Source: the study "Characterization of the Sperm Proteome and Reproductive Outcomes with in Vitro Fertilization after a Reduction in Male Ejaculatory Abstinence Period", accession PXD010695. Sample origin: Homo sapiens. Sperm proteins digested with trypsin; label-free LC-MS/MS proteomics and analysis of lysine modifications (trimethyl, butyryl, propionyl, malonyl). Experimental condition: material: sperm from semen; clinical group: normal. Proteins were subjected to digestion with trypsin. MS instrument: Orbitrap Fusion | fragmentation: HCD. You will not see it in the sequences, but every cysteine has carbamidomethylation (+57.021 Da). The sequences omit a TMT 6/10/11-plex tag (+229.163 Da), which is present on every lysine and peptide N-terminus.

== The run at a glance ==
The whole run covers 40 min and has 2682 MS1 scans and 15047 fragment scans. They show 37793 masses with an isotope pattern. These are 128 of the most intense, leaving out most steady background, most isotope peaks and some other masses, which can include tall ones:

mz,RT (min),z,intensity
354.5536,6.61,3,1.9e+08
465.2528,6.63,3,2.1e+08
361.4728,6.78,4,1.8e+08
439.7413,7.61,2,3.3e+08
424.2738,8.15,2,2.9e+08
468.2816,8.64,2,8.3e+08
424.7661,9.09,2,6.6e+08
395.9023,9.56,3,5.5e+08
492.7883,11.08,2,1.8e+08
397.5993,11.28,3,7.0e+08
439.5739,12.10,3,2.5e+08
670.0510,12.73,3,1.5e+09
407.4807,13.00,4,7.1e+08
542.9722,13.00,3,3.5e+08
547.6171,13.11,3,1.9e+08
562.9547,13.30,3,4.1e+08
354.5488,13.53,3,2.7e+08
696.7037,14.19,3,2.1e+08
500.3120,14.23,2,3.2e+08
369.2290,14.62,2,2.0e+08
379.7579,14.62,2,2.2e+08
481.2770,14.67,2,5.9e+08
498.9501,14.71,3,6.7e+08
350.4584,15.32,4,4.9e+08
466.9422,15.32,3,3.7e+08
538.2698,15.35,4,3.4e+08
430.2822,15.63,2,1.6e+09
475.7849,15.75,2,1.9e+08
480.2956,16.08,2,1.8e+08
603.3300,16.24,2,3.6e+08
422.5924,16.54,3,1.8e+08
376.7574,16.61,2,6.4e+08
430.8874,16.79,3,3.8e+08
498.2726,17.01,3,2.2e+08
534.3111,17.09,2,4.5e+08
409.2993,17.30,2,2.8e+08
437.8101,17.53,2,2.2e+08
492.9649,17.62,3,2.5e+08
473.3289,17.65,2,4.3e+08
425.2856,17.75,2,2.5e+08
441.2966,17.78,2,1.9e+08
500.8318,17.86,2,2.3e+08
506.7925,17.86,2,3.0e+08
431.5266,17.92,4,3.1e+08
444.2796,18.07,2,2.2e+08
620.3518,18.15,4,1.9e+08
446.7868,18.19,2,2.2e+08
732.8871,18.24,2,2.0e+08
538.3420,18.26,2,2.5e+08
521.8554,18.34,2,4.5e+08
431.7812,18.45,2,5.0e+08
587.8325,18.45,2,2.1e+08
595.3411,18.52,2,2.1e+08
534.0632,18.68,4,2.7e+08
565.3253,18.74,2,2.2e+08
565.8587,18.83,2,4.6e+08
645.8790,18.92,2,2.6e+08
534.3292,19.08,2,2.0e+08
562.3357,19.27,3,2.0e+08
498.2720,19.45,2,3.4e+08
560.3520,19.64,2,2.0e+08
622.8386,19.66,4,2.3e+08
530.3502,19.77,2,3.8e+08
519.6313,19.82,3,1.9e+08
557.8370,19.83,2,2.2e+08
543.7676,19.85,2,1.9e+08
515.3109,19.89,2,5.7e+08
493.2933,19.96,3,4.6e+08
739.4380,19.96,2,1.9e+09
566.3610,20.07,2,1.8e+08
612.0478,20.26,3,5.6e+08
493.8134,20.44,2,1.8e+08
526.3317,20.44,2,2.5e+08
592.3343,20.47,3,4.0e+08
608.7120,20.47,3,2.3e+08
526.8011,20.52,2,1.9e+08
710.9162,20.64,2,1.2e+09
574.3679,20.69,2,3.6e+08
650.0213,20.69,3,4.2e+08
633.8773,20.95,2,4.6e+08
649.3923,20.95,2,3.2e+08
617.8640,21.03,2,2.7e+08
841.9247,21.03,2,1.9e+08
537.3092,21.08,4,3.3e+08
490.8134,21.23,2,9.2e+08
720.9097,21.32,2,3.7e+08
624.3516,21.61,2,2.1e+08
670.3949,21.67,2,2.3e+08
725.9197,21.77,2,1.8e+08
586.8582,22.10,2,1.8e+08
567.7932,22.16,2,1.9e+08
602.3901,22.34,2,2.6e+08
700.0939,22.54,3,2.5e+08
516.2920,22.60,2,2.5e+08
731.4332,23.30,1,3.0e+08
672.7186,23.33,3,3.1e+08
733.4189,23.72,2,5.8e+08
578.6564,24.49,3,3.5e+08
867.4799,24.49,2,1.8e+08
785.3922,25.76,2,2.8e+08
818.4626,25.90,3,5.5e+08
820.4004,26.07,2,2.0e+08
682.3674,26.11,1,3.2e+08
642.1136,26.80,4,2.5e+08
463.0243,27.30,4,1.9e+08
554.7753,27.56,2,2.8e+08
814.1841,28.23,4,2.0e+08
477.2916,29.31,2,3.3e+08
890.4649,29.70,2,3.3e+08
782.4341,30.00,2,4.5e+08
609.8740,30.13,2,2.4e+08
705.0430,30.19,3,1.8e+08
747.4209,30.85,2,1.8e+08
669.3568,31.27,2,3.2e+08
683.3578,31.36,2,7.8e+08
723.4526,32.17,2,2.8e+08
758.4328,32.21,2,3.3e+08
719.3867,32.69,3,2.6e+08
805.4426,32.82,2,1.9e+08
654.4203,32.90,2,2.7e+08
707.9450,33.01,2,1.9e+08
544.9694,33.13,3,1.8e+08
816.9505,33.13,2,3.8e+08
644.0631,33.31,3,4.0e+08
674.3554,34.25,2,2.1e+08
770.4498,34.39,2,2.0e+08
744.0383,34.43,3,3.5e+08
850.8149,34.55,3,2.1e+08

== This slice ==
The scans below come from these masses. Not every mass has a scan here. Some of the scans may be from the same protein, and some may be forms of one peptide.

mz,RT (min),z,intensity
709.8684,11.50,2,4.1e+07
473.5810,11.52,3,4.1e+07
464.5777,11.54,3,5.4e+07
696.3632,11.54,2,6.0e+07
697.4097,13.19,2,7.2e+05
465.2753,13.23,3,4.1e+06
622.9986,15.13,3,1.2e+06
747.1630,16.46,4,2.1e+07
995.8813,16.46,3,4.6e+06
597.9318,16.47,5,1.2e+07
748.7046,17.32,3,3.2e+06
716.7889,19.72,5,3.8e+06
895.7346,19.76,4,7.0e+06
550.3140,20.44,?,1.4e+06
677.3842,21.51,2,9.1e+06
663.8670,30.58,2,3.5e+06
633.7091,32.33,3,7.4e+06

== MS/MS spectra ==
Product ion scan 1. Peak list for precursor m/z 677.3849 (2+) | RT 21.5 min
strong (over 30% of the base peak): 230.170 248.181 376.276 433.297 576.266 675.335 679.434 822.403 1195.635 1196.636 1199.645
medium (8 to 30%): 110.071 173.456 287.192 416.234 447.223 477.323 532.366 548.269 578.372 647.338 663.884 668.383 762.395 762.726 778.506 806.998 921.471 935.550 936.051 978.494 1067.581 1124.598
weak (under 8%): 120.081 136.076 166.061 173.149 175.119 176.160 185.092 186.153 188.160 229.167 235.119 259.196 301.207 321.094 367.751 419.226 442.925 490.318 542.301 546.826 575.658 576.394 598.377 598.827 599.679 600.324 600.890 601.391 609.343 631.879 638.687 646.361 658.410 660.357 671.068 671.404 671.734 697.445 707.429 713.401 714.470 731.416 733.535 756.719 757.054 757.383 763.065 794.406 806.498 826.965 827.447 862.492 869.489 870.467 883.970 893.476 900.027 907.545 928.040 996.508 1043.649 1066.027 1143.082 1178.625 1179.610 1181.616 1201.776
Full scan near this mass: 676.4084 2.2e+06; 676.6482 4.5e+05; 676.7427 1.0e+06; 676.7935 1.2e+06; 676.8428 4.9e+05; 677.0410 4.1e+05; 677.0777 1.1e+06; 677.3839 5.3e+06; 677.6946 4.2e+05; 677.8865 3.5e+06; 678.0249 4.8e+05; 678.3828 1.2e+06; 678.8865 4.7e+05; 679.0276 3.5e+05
Interpreted peaks: y1 +K = 376.276; y2 +G = 433.297; y3 +V = 532.366; y4 +F = 679.434; y5 +V = 778.506; y6 +E = 907.545; y7 +C = 1067.581; b1 +G = 287.192; b2 +C = 447.223; b3 +E = 576.266; b4 +V = 675.335; b5 +F = 822.403; b6 +V = 921.471; b7 +G = 978.494; a1 = 259.196; a2 = 419.226; a3 = 548.269; a4 = 647.338; a5 = 794.406; a6 = 893.476; precursor-H2O++ = 668.383; immonium F = 120.081; cleaved tag = 230.170
Sequence: GCEVFVGK
How sure: confident
Protein: RNA-binding protein 47 (RBM47, A0AV96) (or a close relative)

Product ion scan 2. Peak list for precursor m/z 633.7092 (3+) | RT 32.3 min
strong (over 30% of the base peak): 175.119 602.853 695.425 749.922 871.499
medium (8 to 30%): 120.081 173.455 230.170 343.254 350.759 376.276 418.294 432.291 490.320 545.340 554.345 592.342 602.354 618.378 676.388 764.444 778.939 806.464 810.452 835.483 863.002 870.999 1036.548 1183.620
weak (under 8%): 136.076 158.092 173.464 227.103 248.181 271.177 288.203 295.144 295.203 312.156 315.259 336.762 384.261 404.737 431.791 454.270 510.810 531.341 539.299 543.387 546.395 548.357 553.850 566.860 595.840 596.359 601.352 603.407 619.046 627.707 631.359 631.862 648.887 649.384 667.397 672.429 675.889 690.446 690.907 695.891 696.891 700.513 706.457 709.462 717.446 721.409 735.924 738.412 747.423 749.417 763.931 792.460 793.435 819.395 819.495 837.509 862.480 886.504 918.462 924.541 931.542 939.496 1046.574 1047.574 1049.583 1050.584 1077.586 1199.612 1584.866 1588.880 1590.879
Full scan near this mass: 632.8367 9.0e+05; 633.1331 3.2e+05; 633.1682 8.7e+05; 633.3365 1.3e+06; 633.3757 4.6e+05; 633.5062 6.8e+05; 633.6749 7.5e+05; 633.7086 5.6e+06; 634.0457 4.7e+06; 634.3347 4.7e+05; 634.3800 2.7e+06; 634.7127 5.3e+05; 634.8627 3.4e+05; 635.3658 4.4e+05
Interpreted peaks: y1 +R = 175.119; y2 +L = 288.203; y4 +FL = 548.357; y5 +F = 695.425; y6 +N(+0.98) = 810.452; y7 +E = 939.496; y8 +P = 1036.548; y9 +Y = 1199.612; y10++ +K = 778.939; b1 +I = 343.254; b2 +K = 700.513; b2++ = 350.759; b3++ +Y = 432.291; b5++ +PE = 545.340; b6++ +N(+0.98) = 602.853; b7++ +F = 676.388; b8++ +F = 749.922; b9++ +L = 806.464; b10++ +L = 863.002; y1-NH3 = 158.092; y2-NH3 = 271.177; y3-NH3 = 384.261; a1 = 315.259; precursor-H2O+++ = 627.707; internal-PE = 227.103; internal-FF = 295.144; internal-KYP = 618.378; internal-KYPE = 747.423; immonium F = 120.081; immonium Y = 136.076; cleaved tag = 230.170
Sequence: IKYPEN(+0.98)FFLLR
How sure: confident
Protein: Serine/threonine-protein phosphatase PP1-alpha catalytic subunit (PPP1CA, P62136) (or a close relative)

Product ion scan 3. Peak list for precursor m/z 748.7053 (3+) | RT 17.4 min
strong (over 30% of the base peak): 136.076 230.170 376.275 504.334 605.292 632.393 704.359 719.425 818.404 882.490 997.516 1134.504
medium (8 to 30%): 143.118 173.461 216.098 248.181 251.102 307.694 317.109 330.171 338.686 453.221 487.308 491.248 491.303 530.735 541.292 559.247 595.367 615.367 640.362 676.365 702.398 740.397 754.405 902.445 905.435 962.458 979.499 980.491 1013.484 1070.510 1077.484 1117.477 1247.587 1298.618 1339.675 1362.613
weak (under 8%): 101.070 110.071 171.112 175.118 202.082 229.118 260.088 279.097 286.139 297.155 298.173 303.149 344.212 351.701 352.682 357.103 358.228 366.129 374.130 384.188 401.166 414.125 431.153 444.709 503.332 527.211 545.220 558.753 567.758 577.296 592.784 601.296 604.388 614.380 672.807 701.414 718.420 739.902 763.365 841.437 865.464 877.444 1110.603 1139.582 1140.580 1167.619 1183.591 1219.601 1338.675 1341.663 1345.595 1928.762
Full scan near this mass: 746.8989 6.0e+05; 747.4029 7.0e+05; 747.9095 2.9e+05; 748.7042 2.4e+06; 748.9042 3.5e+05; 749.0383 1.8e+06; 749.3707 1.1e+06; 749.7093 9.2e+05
Interpreted peaks: y1 +K = 376.275; y2 +Q = 504.334; y3 +Q = 632.393; y4 +S = 719.425; y5 +Y = 882.490; y6 +D = 997.516; y7 +I = 1110.603; y8 +G = 1167.619; y10 +GD = 1339.675; b1 +N = 344.212; b2 +M(+15.99) = 491.248; b3 +N = 605.292; b4 +V = 704.359; b5 +N = 818.404; b6 +S = 905.435; b7 +G = 962.458; b8 +D = 1077.484; b9 +G = 1134.504; b10 +I = 1247.587; b11 +D = 1362.613; y2-NH3 = 487.308; y3-H2O = 614.380; y3-NH3 = 615.367; y4-H2O = 701.414; y4-NH3 = 702.398; y4-NH3++ = 351.701; y5-NH3 = 865.464; y6-H2O = 979.499; y6-NH3 = 980.491; b3-CH4SO = 541.292; b4-CH4SO = 640.362; b5-CH4SO = 754.405; b6-CH4SO = 841.437; b8-CH4SO = 1013.484; b9-CH4SO = 1070.510; b9-NH3 = 1117.477; b10-CH4SO = 1183.591; b11-CH4SO = 1298.618; b11-NH3 = 1345.595; a3 = 577.296; a4 = 676.365; a6 = 877.444; a10 = 1219.601; internal-GI-CO = 143.118; internal-GI = 171.112; internal-NS = 202.082; internal-SQ = 216.098; internal-ID = 229.118; internal-YS = 251.102; internal-SGD = 260.088; internal-DY = 279.097; internal-DGI = 286.139; internal-SGDG = 317.109; internal-DYS = 366.129; internal-NSGD = 374.130; internal-DGID = 401.166; immonium Q = 101.070; immonium Y = 136.076; cleaved tag = 230.170
Sequence: NM(+15.99)NVNSGDGIDYSQQK
How sure: confident
Protein: Isoform 2 of Parkin coregulated gene protein (PACRG, Q96M98-2)

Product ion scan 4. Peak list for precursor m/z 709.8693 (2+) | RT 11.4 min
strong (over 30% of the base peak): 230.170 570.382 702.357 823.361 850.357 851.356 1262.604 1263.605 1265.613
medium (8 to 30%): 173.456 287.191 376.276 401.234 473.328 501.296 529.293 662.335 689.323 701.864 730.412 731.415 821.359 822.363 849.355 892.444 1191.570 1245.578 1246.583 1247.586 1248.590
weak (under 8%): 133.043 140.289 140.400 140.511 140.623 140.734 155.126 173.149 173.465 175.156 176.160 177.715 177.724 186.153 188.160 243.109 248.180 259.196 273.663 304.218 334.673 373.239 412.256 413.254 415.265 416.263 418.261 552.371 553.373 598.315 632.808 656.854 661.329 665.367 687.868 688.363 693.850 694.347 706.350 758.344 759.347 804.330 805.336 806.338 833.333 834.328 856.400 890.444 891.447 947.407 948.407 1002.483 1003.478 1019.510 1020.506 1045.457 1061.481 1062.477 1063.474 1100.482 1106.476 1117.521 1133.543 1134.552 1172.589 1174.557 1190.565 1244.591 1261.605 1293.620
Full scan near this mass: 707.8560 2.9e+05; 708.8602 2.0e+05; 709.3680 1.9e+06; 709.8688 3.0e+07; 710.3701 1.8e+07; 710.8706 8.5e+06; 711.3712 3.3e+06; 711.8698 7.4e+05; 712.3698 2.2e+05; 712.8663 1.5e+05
Interpreted peaks: y1 +K = 376.276; y2 +P = 473.328; y3 +P = 570.382; y4 +C = 730.412; y5 +C = 890.444; b1 +G = 287.191; b2 +N = 401.234; b3 +Q = 529.293; b4 +C = 689.323; b5 +C = 849.355; y3-H2O = 552.371; a1 = 259.196; a2 = 373.239; a3 = 501.296; a4 = 661.329; a5 = 821.359; immonium C(cam) = 133.043; cleaved tag = 230.170
Sequence: GNQCCPPK
How sure: confident
Protein: Sperm mitochondrial-associated cysteine-rich protein (SMCP, P49901)

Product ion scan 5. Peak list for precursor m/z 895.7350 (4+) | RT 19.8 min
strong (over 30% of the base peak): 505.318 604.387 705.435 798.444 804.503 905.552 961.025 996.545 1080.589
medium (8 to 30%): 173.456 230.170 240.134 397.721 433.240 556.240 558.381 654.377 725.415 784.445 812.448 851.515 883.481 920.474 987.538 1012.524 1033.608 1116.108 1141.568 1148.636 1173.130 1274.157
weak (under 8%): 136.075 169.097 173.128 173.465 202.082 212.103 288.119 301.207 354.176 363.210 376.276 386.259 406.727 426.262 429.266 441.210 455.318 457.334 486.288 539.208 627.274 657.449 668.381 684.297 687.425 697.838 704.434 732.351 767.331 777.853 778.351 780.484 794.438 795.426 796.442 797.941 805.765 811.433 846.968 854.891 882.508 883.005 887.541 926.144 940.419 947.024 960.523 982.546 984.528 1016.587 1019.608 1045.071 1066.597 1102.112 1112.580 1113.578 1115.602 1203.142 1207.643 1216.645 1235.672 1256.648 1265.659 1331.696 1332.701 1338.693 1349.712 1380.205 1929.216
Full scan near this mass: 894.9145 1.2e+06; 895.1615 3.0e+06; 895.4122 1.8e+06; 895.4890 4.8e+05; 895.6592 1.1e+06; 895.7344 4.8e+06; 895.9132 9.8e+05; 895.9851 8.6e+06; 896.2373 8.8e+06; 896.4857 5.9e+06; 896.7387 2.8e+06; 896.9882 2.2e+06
Interpreted peaks: y2 +KE = 505.318; y3 +V = 604.387; y4 +T = 705.435; y5 +V = 804.503; y6 +T = 905.552; y7 +Q = 1033.608; y8 +D = 1148.636; y9 +S = 1235.672; y10 +N = 1349.712; b1 +A = 301.207; b2 +Q = 429.266; b3 +G = 486.288; b5 +PA = 654.377; b6 +A = 725.415; b7 +S = 812.448; b8 +A = 883.481; b9 +E = 1012.524; b10 +E = 1141.568; b12++ +PK = 798.444; b13++ +P = 846.968; b15++ +VE = 961.025; b16++ +A = 996.545; b17++ +P = 1045.071; b18++ +A = 1080.589; b19++ +A = 1116.108; b20++ +N = 1173.130; b21++ +S = 1216.645; b22++ +D = 1274.157; y4-H2O = 687.425; y6-H2O = 887.541; y7-NH3 = 1016.587; y10-H2O = 1331.696; b7-H2O = 794.438; b7-NH3 = 795.426; b16-H2O++ = 987.538; b21-H2O++ = 1207.643; b24-NH3++ = 1380.205; a9 = 984.528; a10 = 1113.578; internal-PA = 169.097; internal-NS = 202.082; internal-PAA = 240.134; internal-SAE = 288.119; internal-QGPA = 354.176; internal-PAANS = 441.210; internal-PK = 455.318; internal-VK = 457.334; internal-PAANSD = 556.240; internal-TVK = 558.381; internal-VTVK = 657.449; internal-PKPVE = 780.484; internal-PKPVEA = 851.515; cleaved tag = 230.170; y10-H2O isotope = 1332.701
Sequence: AQGPAASAEEPKPVEAPAANSDQTVTVKE
How sure: confident
Protein: Brain acid soluble protein 1 (BASP1, P80723)

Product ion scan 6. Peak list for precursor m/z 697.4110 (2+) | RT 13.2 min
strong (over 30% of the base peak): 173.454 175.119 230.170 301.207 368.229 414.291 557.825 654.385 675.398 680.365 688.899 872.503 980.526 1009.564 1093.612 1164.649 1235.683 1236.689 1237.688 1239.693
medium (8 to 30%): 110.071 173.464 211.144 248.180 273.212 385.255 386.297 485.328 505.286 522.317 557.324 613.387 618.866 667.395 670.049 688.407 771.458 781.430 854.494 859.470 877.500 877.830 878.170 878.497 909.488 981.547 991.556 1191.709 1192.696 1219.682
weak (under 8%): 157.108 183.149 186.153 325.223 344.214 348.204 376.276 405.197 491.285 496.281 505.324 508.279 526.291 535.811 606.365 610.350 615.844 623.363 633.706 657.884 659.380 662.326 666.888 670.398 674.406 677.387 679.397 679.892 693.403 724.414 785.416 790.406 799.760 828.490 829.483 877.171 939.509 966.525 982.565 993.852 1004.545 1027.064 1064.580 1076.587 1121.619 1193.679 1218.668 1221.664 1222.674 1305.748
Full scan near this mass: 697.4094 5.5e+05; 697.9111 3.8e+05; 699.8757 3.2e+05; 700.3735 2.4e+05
Interpreted peaks: y1 +R = 175.119; y3 +PL = 385.255; y4 +H = 522.317; y5 +T = 623.363; y6 +T = 724.414; y7 +G = 781.430; y8 +Q = 909.488; y9 +A = 980.526; y10 +L = 1093.612; b1 +A = 301.207; b2 +L = 414.291; b3 +A = 485.328; b4 +Q = 613.387; b6 +GT = 771.458; b7 +T = 872.503; b8 +H = 1009.564; b8++ = 505.286; b10++ +PL = 610.350; y1-H2O = 157.108; y3-NH3 = 368.229; y10-NH3 = 1076.587; b7-H2O = 854.494; b8-H2O = 991.556; b8-H2O++ = 496.281; a1 = 273.212; a2 = 386.297; precursor-H2O++ = 688.407; precursor-NH3++ = 688.899; internal-PL-CO = 183.149; internal-PL = 211.144; internal-HPL = 348.204; immonium H = 110.071; cleaved tag = 230.170
Sequence: ALAQGTTHPLR
How sure: confident
Protein: BTB/POZ domain-containing protein 16 (BTBD16, Q32M84)

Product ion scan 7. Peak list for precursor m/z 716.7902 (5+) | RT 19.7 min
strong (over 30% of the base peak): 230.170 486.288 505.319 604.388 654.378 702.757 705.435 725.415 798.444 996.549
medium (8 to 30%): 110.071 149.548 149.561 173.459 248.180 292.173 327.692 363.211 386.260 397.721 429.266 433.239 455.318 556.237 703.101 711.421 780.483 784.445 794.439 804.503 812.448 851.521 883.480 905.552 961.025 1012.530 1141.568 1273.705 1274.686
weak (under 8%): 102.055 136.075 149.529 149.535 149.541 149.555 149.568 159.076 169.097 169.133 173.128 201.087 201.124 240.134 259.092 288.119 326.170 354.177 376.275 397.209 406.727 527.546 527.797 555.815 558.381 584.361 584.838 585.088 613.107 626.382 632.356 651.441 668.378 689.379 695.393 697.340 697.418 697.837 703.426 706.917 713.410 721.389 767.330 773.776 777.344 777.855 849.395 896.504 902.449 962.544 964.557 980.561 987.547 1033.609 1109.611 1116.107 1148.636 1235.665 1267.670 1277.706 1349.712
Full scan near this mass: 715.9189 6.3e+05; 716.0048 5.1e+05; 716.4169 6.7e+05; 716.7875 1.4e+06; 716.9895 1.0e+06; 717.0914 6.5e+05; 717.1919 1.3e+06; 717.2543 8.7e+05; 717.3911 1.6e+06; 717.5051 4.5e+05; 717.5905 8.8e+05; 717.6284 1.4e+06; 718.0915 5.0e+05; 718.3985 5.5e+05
The same neutral mass as scan 5, at another charge and at about the same time. Recurring here: that scan's y3, y4, y5, y6, y7, y8, y9 and y10.
Interpreted peaks: y2 +KE = 505.319; y3 +V = 604.388; y4 +T = 705.435; y5 +V = 804.503; y6 +T = 905.552; y7 +Q = 1033.609; y8 +D = 1148.636; y9 +S = 1235.665; y10 +N = 1349.712; b2 +AQ = 429.266; b3 +G = 486.288; b5 +PA = 654.378; b6 +A = 725.415; b7 +S = 812.448; b8 +A = 883.480; b9 +E = 1012.530; b10 +E = 1141.568; b12++ +PK = 798.444; b14++ +PV = 896.504; b15++ +E = 961.025; b16++ +A = 996.549; b19++ +PAA = 1116.107; b7-H2O = 794.439; b16-H2O++ = 987.547; a5 = 626.382; a6 = 697.418; internal-AS = 159.076; internal-PA = 169.097; internal-TV-CO = 173.128; internal-AE = 201.087; internal-TV = 201.124; internal-PAA = 240.134; internal-EE = 259.092; internal-SAE = 288.119; internal-PVE = 326.170; internal-QGPA = 354.177; internal-PVEA = 397.209; internal-PK = 455.318; internal-PAANSD = 556.237; internal-TVK = 558.381; internal-EPK = 584.361; internal-PKPV = 651.441; internal-PKPVE = 780.483; internal-PKPVEA = 851.521; immonium E = 102.055; cleaved tag = 230.170
Sequence: AQGPAASAEEPKPVEAPAANSDQTVTVKE
How sure: confident
Protein: Brain acid soluble protein 1 (BASP1, P80723)

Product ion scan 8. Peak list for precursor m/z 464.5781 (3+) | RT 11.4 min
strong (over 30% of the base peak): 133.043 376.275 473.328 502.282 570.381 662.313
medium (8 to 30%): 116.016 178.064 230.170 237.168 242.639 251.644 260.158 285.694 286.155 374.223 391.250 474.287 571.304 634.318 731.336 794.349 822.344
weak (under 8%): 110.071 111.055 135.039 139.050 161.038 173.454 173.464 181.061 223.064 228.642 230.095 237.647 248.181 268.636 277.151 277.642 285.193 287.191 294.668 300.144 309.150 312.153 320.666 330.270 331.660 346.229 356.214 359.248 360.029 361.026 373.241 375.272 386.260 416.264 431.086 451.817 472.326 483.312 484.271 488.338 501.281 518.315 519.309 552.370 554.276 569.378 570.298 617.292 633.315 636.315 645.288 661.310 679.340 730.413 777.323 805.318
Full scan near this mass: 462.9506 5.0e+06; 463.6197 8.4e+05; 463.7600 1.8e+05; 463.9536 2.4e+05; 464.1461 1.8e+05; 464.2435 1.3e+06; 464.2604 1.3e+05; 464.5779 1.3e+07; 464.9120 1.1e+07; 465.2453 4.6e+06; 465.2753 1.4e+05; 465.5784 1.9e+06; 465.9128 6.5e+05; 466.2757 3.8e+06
Interpreted peaks: y1 +K = 376.275; y2 +P = 473.328; y2++ = 237.168; y3 +P = 570.381; y3++ = 285.694; y4 +C = 730.413; b1 +G = 287.191; b2 +S = 374.223; b3 +Q = 502.282; b4 +C = 662.313; b5 +C = 822.344; y1-NH3 = 359.248; y3-H2O = 552.370; b2-H2O = 356.214; b3-H2O = 484.271; b4-NH3 = 645.288; b5-NH3 = 805.318; a2 = 346.229; a3 = 474.287; a4 = 634.318; a5 = 794.349; immonium C(cam) = 133.043; cleaved tag = 230.170
Sequence: GSQCCPPK
How sure: confident
Protein: Sperm mitochondrial-associated cysteine-rich protein (SMCP, P49901)

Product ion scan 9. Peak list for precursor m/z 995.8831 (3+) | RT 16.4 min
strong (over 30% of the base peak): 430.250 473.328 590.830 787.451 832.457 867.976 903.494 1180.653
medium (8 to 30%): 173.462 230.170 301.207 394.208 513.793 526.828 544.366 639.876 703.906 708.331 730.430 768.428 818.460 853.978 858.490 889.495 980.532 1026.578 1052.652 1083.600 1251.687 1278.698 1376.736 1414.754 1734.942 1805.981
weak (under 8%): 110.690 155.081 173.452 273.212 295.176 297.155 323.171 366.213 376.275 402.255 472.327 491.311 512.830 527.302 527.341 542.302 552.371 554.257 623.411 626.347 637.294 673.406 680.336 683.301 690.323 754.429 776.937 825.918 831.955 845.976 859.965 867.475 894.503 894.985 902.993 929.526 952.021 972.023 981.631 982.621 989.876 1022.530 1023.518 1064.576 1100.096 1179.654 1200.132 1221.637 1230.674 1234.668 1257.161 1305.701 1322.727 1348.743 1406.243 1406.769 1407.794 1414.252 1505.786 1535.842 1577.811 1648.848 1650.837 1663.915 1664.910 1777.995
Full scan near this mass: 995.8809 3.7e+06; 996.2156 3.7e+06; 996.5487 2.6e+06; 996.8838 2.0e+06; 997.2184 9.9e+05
Interpreted peaks: y1 +K = 376.275; y2 +P = 473.328; y3 +A = 544.366; y4 +E = 673.406; y5 +G = 730.430; y6 +G = 787.451; y7 +A = 858.490; y8 +A = 929.526; y9 +P = 1026.578; y9++ = 513.793; y10 +G = 1083.600; y10++ = 542.302; y11 +P = 1180.653; y11++ = 590.830; y12 +A = 1251.687; y12++ = 626.347; y13 +A = 1322.727; y22++ = 1278.698; b1 +A = 301.207; b2 +E = 430.250; b3 +P = 527.302; b5++ +PK = 491.311; b6 +A = 1052.652; b6++ = 526.828; b8++ +PE = 639.876; b9++ +Q = 703.906; b10 +E = 1535.842; b10++ = 768.428; b11 +Q = 1663.915; b11++ = 832.457; b12 +A = 1734.942; b12++ = 867.976; b13 +A = 1805.981; b13++ = 903.494; b14++ +P = 952.021; b15++ +G = 980.532; b17++ +PA = 1064.576; b18++ +A = 1100.096; b21++ +GGE = 1221.637; b22++ +A = 1257.161; y3-NH3 = 527.341; y12-NH3 = 1234.668; b13-NH3++ = 894.985; b15-NH3++ = 972.023; a1 = 273.212; a2 = 402.255; a13 = 1777.995; precursor-H2O+++ = 989.876; internal-PG = 155.081; internal-AAPG = 297.155; internal-APGP = 323.171; internal-PGPAA = 394.208; internal-PPK = 552.371; internal-PPKA = 623.411; internal-PEQEQA = 683.301; cleaved tag = 230.170; b11 isotope = 1664.910
Sequence: AEPPKAPEQEQAAPGPAAGGEAPK
How sure: confident
Protein: Brain acid soluble protein 1 (BASP1, P80723)

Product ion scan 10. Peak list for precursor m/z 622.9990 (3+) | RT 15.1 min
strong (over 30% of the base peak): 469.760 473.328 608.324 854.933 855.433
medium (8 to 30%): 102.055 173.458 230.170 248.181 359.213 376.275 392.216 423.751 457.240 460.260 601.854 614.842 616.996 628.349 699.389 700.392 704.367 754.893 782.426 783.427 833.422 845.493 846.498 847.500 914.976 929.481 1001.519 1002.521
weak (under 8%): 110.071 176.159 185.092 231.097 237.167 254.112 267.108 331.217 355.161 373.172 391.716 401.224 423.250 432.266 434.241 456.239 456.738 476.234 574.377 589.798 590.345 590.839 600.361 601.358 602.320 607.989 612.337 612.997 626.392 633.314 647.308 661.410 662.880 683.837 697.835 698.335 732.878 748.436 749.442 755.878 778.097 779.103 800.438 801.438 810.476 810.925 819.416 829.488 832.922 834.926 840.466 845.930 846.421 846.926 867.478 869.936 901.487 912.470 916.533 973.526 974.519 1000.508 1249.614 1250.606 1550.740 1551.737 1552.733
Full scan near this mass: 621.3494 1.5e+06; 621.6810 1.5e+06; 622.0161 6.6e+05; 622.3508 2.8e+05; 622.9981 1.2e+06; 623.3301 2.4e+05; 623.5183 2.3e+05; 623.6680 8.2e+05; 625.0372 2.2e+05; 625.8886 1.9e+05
Interpreted peaks: nothing assigned
Sequence: no peptide assigned

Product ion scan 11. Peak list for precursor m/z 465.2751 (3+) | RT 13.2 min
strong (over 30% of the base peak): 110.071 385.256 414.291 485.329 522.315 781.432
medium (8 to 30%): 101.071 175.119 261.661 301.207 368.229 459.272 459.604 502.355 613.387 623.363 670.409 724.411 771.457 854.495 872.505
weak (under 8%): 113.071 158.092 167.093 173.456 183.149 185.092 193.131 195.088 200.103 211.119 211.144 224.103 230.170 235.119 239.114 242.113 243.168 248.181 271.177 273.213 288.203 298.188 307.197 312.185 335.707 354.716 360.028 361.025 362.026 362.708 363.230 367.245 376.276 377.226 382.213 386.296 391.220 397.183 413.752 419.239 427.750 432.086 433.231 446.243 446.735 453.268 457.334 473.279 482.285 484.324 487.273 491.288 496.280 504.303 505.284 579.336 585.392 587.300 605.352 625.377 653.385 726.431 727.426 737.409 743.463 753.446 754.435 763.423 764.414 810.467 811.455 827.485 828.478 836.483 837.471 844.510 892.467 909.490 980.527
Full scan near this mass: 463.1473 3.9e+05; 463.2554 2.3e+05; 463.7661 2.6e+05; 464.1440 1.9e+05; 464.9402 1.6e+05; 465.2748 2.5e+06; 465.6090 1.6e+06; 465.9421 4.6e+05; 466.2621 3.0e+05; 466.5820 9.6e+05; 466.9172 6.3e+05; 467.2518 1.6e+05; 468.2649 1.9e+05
Same neutral mass as scan 6, in a different charge state and at about the same time. The peaks in common include scan 6's y1, y3, y4, y5, y6, y7, y8 and y9.
Interpreted peaks: y1 +R = 175.119; y2 +L = 288.203; y3 +P = 385.256; y3++ = 193.131; y4 +H = 522.315; y4++ = 261.661; y5 +T = 623.363; y5++ = 312.185; y6 +T = 724.411; y6++ = 362.708; y7 +G = 781.432; y7++ = 391.220; y8 +Q = 909.490; y9 +A = 980.527; b1 +A = 301.207; b2 +L = 414.291; b3 +A = 485.329; b4 +Q = 613.387; b5 +G = 670.409; b6 +T = 771.457; b7 +T = 872.505; b8++ +H = 505.284; y1-NH3 = 158.092; y2-NH3 = 271.177; y3-H2O = 367.245; y3-NH3 = 368.229; y4-H2O = 504.303; y5-H2O = 605.352; y7-H2O = 763.423; y7-H2O++ = 382.213; y8-NH3 = 892.467; y8-H2O++ = 446.243; y8-NH3++ = 446.735; b5-NH3 = 653.385; b6-H2O = 753.446; b6-NH3 = 754.435; b7-H2O = 854.495; b8-H2O++ = 496.280; a1 = 273.213; a2 = 386.296; a3 = 457.334; a4 = 585.392; a6 = 743.463; a7 = 844.510; precursor-H2O+++ = 459.272; precursor-NH3+++ = 459.604; internal-PL-CO = 183.149; internal-AQ = 200.103; internal-TH-CO = 211.119; internal-PL = 211.144; internal-HP = 235.119; internal-TH = 239.114; internal-GTTH = 397.183; immonium Q = 101.071; immonium H = 110.071; cleaved tag = 230.170
Sequence: ALAQGTTHPLR
How sure: confident
Protein: BTB/POZ domain-containing protein 16 (BTBD16, Q32M84)

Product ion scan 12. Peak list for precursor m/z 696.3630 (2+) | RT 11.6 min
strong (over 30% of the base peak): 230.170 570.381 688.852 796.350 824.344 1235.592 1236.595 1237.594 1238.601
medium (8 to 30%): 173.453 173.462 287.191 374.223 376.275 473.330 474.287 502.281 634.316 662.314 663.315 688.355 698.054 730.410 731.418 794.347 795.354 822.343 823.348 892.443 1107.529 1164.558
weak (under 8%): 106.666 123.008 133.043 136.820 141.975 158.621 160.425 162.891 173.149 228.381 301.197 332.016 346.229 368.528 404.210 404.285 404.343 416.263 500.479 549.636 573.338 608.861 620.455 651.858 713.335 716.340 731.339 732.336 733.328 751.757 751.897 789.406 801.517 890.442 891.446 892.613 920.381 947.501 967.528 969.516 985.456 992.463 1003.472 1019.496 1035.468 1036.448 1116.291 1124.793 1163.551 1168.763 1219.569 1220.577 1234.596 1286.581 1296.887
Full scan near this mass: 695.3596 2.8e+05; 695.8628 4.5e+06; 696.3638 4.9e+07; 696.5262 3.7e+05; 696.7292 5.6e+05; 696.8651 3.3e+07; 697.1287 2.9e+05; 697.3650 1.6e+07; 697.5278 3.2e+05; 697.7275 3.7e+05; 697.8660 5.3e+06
Same neutral mass as scan 8, at another charge and at about the same time. Shared peaks include scan 8's b2, b3, b4, b5, y1, y2, y3 and y4.
Interpreted peaks: y1 +K = 376.275; y2 +P = 473.330; y3 +P = 570.381; y4 +C = 730.410; y5 +C = 890.442; b1 +G = 287.191; b2 +S = 374.223; b3 +Q = 502.281; b4 +C = 662.314; b5 +C = 822.343; a2 = 346.229; a3 = 474.287; a4 = 634.316; a5 = 794.347; immonium C(cam) = 133.043; cleaved tag = 230.170
Sequence: GSQCCPPK
How sure: confident
Protein: Sperm mitochondrial-associated cysteine-rich protein (SMCP, P49901)

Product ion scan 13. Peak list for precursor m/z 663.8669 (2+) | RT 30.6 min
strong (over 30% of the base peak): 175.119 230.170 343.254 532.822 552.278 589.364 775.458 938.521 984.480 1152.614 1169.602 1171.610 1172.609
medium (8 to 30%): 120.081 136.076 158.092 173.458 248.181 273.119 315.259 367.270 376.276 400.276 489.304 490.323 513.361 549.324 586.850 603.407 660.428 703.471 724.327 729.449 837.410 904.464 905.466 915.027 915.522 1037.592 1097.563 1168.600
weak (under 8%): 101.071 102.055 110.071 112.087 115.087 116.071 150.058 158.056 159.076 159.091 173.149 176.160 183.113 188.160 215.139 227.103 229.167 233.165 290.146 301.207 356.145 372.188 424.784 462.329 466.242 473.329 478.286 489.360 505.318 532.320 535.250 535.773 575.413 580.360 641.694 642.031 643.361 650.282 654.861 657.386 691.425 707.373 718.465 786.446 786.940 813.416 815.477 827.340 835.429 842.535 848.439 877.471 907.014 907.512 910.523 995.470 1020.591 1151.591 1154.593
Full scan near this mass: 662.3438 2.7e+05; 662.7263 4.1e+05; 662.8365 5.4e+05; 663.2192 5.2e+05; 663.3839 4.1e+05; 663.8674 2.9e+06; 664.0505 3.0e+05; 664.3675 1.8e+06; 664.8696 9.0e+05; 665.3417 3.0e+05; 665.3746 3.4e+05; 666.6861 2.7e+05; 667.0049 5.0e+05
Interpreted peaks: y1 +R = 175.119; y2 +D = 290.146; y4 +YV = 552.278; y6 +GD = 724.327; y7 +L = 837.410; y8 +F = 984.480; b1 +L = 343.254; b2 +F = 490.323; b3 +L = 603.407; b4 +G = 660.428; b5 +D = 775.458; b6 +Y = 938.521; b7 +V = 1037.592; b8 +D = 1152.614; y1-NH3 = 158.092; y2-NH3 = 273.119; y3-NH3 = 372.188; y4-NH3 = 535.250; y5-NH3 = 650.282; a1 = 315.259; a2 = 462.329; a3 = 575.413; a6 = 910.523; precursor-H2O++ = 654.861; immonium R-NH3 = 112.087; immonium F = 120.081; immonium Y = 136.076; cleaved tag = 230.170
Sequence: LFLGDYVDR
How sure: confident
Protein: Serine/threonine-protein phosphatase PP1-alpha catalytic subunit (PPP1CA, P62136) (or a close relative)

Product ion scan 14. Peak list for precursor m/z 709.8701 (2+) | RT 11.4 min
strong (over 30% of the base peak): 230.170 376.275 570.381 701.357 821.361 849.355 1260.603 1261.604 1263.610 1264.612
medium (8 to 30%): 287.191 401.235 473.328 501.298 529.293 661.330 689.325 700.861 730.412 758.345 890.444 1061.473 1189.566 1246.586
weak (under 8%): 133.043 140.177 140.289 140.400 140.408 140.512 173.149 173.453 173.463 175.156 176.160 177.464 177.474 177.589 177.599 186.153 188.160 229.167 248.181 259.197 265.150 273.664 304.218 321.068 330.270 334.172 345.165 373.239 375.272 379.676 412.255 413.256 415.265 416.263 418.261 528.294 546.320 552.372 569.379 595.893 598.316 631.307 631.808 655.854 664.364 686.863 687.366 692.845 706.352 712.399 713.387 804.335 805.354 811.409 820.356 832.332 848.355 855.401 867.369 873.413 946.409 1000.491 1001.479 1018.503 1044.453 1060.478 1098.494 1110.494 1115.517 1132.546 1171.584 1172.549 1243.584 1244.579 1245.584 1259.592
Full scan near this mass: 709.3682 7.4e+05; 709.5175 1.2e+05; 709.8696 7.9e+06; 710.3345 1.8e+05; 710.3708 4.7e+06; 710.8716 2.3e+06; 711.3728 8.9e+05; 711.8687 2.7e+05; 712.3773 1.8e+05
The same precursor as scan 4 and at about the same time. Shared peaks include scan 4's b3, b4, b5, y1, y2, y3, y4 and y5.
Interpreted peaks: y1 +K = 376.275; y2 +P = 473.328; y3 +P = 570.381; y4 +C = 730.412; y5 +C = 890.444; y6 +Q = 1018.503; y7 +N = 1132.546; b1 +G = 287.191; b2 +N = 401.235; b3 +Q = 529.293; b4 +C = 689.325; b5 +C = 849.355; b6 +P = 946.409; y3-H2O = 552.372; y4-H2O = 712.399; y4-NH3 = 713.387; y5-NH3 = 873.413; y6-NH3 = 1001.479; y7-NH3 = 1115.517; b5-NH3 = 832.332; a1 = 259.197; a2 = 373.239; a3 = 501.298; a4 = 661.330; a5 = 821.361; precursor-H2O++ = 700.861; precursor-NH3++ = 701.357; internal-CC = 321.068; immonium C(cam) = 133.043; cleaved tag = 230.170
Sequence: GNQCCPPK
How sure: confident
Protein: Sperm mitochondrial-associated cysteine-rich protein (SMCP, P49901)

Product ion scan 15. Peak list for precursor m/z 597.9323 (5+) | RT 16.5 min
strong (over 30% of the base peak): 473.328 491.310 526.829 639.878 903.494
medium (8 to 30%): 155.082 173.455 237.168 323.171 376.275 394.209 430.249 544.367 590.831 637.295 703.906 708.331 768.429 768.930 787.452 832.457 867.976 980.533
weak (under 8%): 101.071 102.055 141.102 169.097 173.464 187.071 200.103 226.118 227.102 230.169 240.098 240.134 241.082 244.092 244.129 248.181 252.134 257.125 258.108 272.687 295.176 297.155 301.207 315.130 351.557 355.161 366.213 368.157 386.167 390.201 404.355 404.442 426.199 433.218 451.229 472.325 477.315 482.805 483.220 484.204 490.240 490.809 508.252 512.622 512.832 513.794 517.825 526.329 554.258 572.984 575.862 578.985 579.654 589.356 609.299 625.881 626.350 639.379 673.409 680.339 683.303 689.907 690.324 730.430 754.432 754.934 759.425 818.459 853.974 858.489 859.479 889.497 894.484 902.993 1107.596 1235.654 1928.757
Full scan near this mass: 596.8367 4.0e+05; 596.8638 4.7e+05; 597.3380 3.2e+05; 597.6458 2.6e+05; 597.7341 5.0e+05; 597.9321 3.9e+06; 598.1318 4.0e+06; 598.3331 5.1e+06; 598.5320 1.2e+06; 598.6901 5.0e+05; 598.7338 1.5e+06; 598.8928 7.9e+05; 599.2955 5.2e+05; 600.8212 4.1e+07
Same neutral mass as scan 9, in a different charge state and at about the same time. Recurring here: scan 9's y3, y4, y5, y6, y7, y9++, y11++ and y12++.
Interpreted peaks: y1 +K = 376.275; y2 +P = 473.328; y2++ = 237.168; y3 +A = 544.367; y3++ = 272.687; y4 +E = 673.409; y5 +G = 730.430; y6 +G = 787.452; y7 +A = 858.489; y9++ +PA = 513.794; y11++ +PG = 590.831; y12++ +A = 626.350; b1 +A = 301.207; b2 +E = 430.249; b5++ +PPK = 491.310; b6++ +A = 526.829; b8++ +PE = 639.878; b9++ +Q = 703.906; b10++ +E = 768.429; b11++ +Q = 832.457; b12++ +A = 867.976; b13++ +A = 903.494; b15++ +PG = 980.533; b6-H2O++ = 517.825; b10-H2O++ = 759.425; b13-H2O++ = 894.484; internal-AP-CO = 141.102; internal-PG = 155.082; internal-AP = 169.097; internal-GE = 187.071; internal-QA = 200.103; internal-APG = 226.118; internal-EP = 227.102; internal-EQ-H2O = 240.098; internal-AAP = 240.134; internal-GGE = 244.092; internal-PGP = 252.134; internal-AAGG = 257.125; internal-EQ = 258.108; internal-AAPG = 297.155; internal-AGGE = 315.130; internal-APGP = 323.171; internal-PEQ = 355.161; internal-QEQ-H2O = 368.157; internal-QEQ = 386.167; internal-PGPAA = 394.209; internal-APEQ = 426.199; internal-PGPAAG = 451.229; internal-PAAGGE = 483.220; internal-PEQE = 484.204; internal-PEQEQA = 683.303; immonium Q = 101.071; immonium E = 102.055; cleaved tag = 230.169; b10++ isotope = 768.930
Sequence: AEPPKAPEQEQAAPGPAAGGEAPK
How sure: confident
Protein: Brain acid soluble protein 1 (BASP1, P80723)

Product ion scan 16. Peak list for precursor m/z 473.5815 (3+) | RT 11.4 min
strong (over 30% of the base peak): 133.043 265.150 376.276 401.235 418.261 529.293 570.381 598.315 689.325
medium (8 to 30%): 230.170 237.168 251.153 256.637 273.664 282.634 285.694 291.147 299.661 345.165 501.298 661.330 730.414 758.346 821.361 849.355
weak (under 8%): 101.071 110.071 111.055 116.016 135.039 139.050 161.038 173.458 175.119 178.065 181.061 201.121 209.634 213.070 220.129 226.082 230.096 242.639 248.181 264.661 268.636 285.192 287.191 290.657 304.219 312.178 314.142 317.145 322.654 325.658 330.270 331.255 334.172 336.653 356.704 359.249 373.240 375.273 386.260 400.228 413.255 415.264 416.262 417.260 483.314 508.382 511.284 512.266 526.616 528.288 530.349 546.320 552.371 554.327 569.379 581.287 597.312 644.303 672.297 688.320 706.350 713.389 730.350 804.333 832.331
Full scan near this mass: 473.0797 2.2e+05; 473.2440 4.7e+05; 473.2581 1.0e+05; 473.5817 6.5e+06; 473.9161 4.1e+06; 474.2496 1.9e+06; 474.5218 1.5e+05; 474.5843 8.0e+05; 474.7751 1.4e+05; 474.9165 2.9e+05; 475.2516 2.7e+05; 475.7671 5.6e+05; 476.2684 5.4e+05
The same neutral mass as scan 4, in a different charge state and at about the same time. The peaks in common include that scan's b1, b2, b3, b4, b5, y1, y3 and y4.
Interpreted peaks: y1 +K = 376.276; y2++ +P = 237.168; y3 +P = 570.381; y3++ = 285.694; y4 +C = 730.414; b1 +G = 287.191; b2 +N = 401.235; b3 +Q = 529.293; b4 +C = 689.325; b5 +C = 849.355; y1-NH3 = 359.249; y3-H2O = 552.371; y4-NH3 = 713.389; b3-H2O = 511.284; b3-NH3 = 512.266; b4-NH3 = 672.297; b5-NH3 = 832.331; a2 = 373.240; a3 = 501.298; a4 = 661.330; a5 = 821.361; immonium Q = 101.071; immonium C(cam) = 133.043; cleaved tag = 230.170
Sequence: GNQCCPPK
How sure: confident
Protein: Sperm mitochondrial-associated cysteine-rich protein (SMCP, P49901)

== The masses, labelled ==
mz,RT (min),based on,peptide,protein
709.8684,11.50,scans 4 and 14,GNQCCPPK,SMCP
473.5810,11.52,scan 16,GNQCCPPK,SMCP
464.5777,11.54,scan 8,GSQCCPPK,SMCP
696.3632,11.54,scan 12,GSQCCPPK,SMCP
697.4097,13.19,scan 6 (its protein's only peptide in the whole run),ALAQGTTHPLR,BTBD16 (rests on one peptide)
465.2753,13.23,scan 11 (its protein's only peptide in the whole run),ALAQGTTHPLR,BTBD16 (rests on one peptide)
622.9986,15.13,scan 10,unknown,-
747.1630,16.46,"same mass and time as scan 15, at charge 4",AEPPKAPEQEQAAPGPAAGGEAPK,BASP1
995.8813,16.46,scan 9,AEPPKAPEQEQAAPGPAAGGEAPK,BASP1
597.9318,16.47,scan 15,AEPPKAPEQEQAAPGPAAGGEAPK,BASP1
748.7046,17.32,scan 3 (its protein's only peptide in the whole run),NM(+15.99)NVNSGDGIDYSQQK,PACRG (rests on one peptide)
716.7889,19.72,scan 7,AQGPAASAEEPKPVEAPAANSDQTVTVKE,BASP1
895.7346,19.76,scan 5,AQGPAASAEEPKPVEAPAANSDQTVTVKE,BASP1
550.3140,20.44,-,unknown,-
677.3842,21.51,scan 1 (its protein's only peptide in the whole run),GCEVFVGK,RBM47 (or a close relative) (rests on one peptide)
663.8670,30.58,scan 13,LFLGDYVDR,PPP1CA (or a close relative)
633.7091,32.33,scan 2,IKYPEN(+0.98)FFLLR,PPP1CA (or a close relative)

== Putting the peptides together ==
- Scans 2 and 13: 2 peptides of Serine/threonine-protein phosphatase PP1-alpha catalytic subunit (PPP1CA, P62136). These scans cover residues 88-96 and 112-122 of its 330 residues. Each could also come from a close relative.
- Scans 4, 8, 12, 14 and 16: 2 peptides of Sperm mitochondrial-associated cysteine-rich protein (SMCP, P49901). These scans cover residues 31-38 and 47-54 of its 116 residues.
- Scans 5, 7, 9 and 15: 2 peptides of Brain acid soluble protein 1 (BASP1, P80723). These scans cover residues 98-121 and 199-227 of its 227 residues.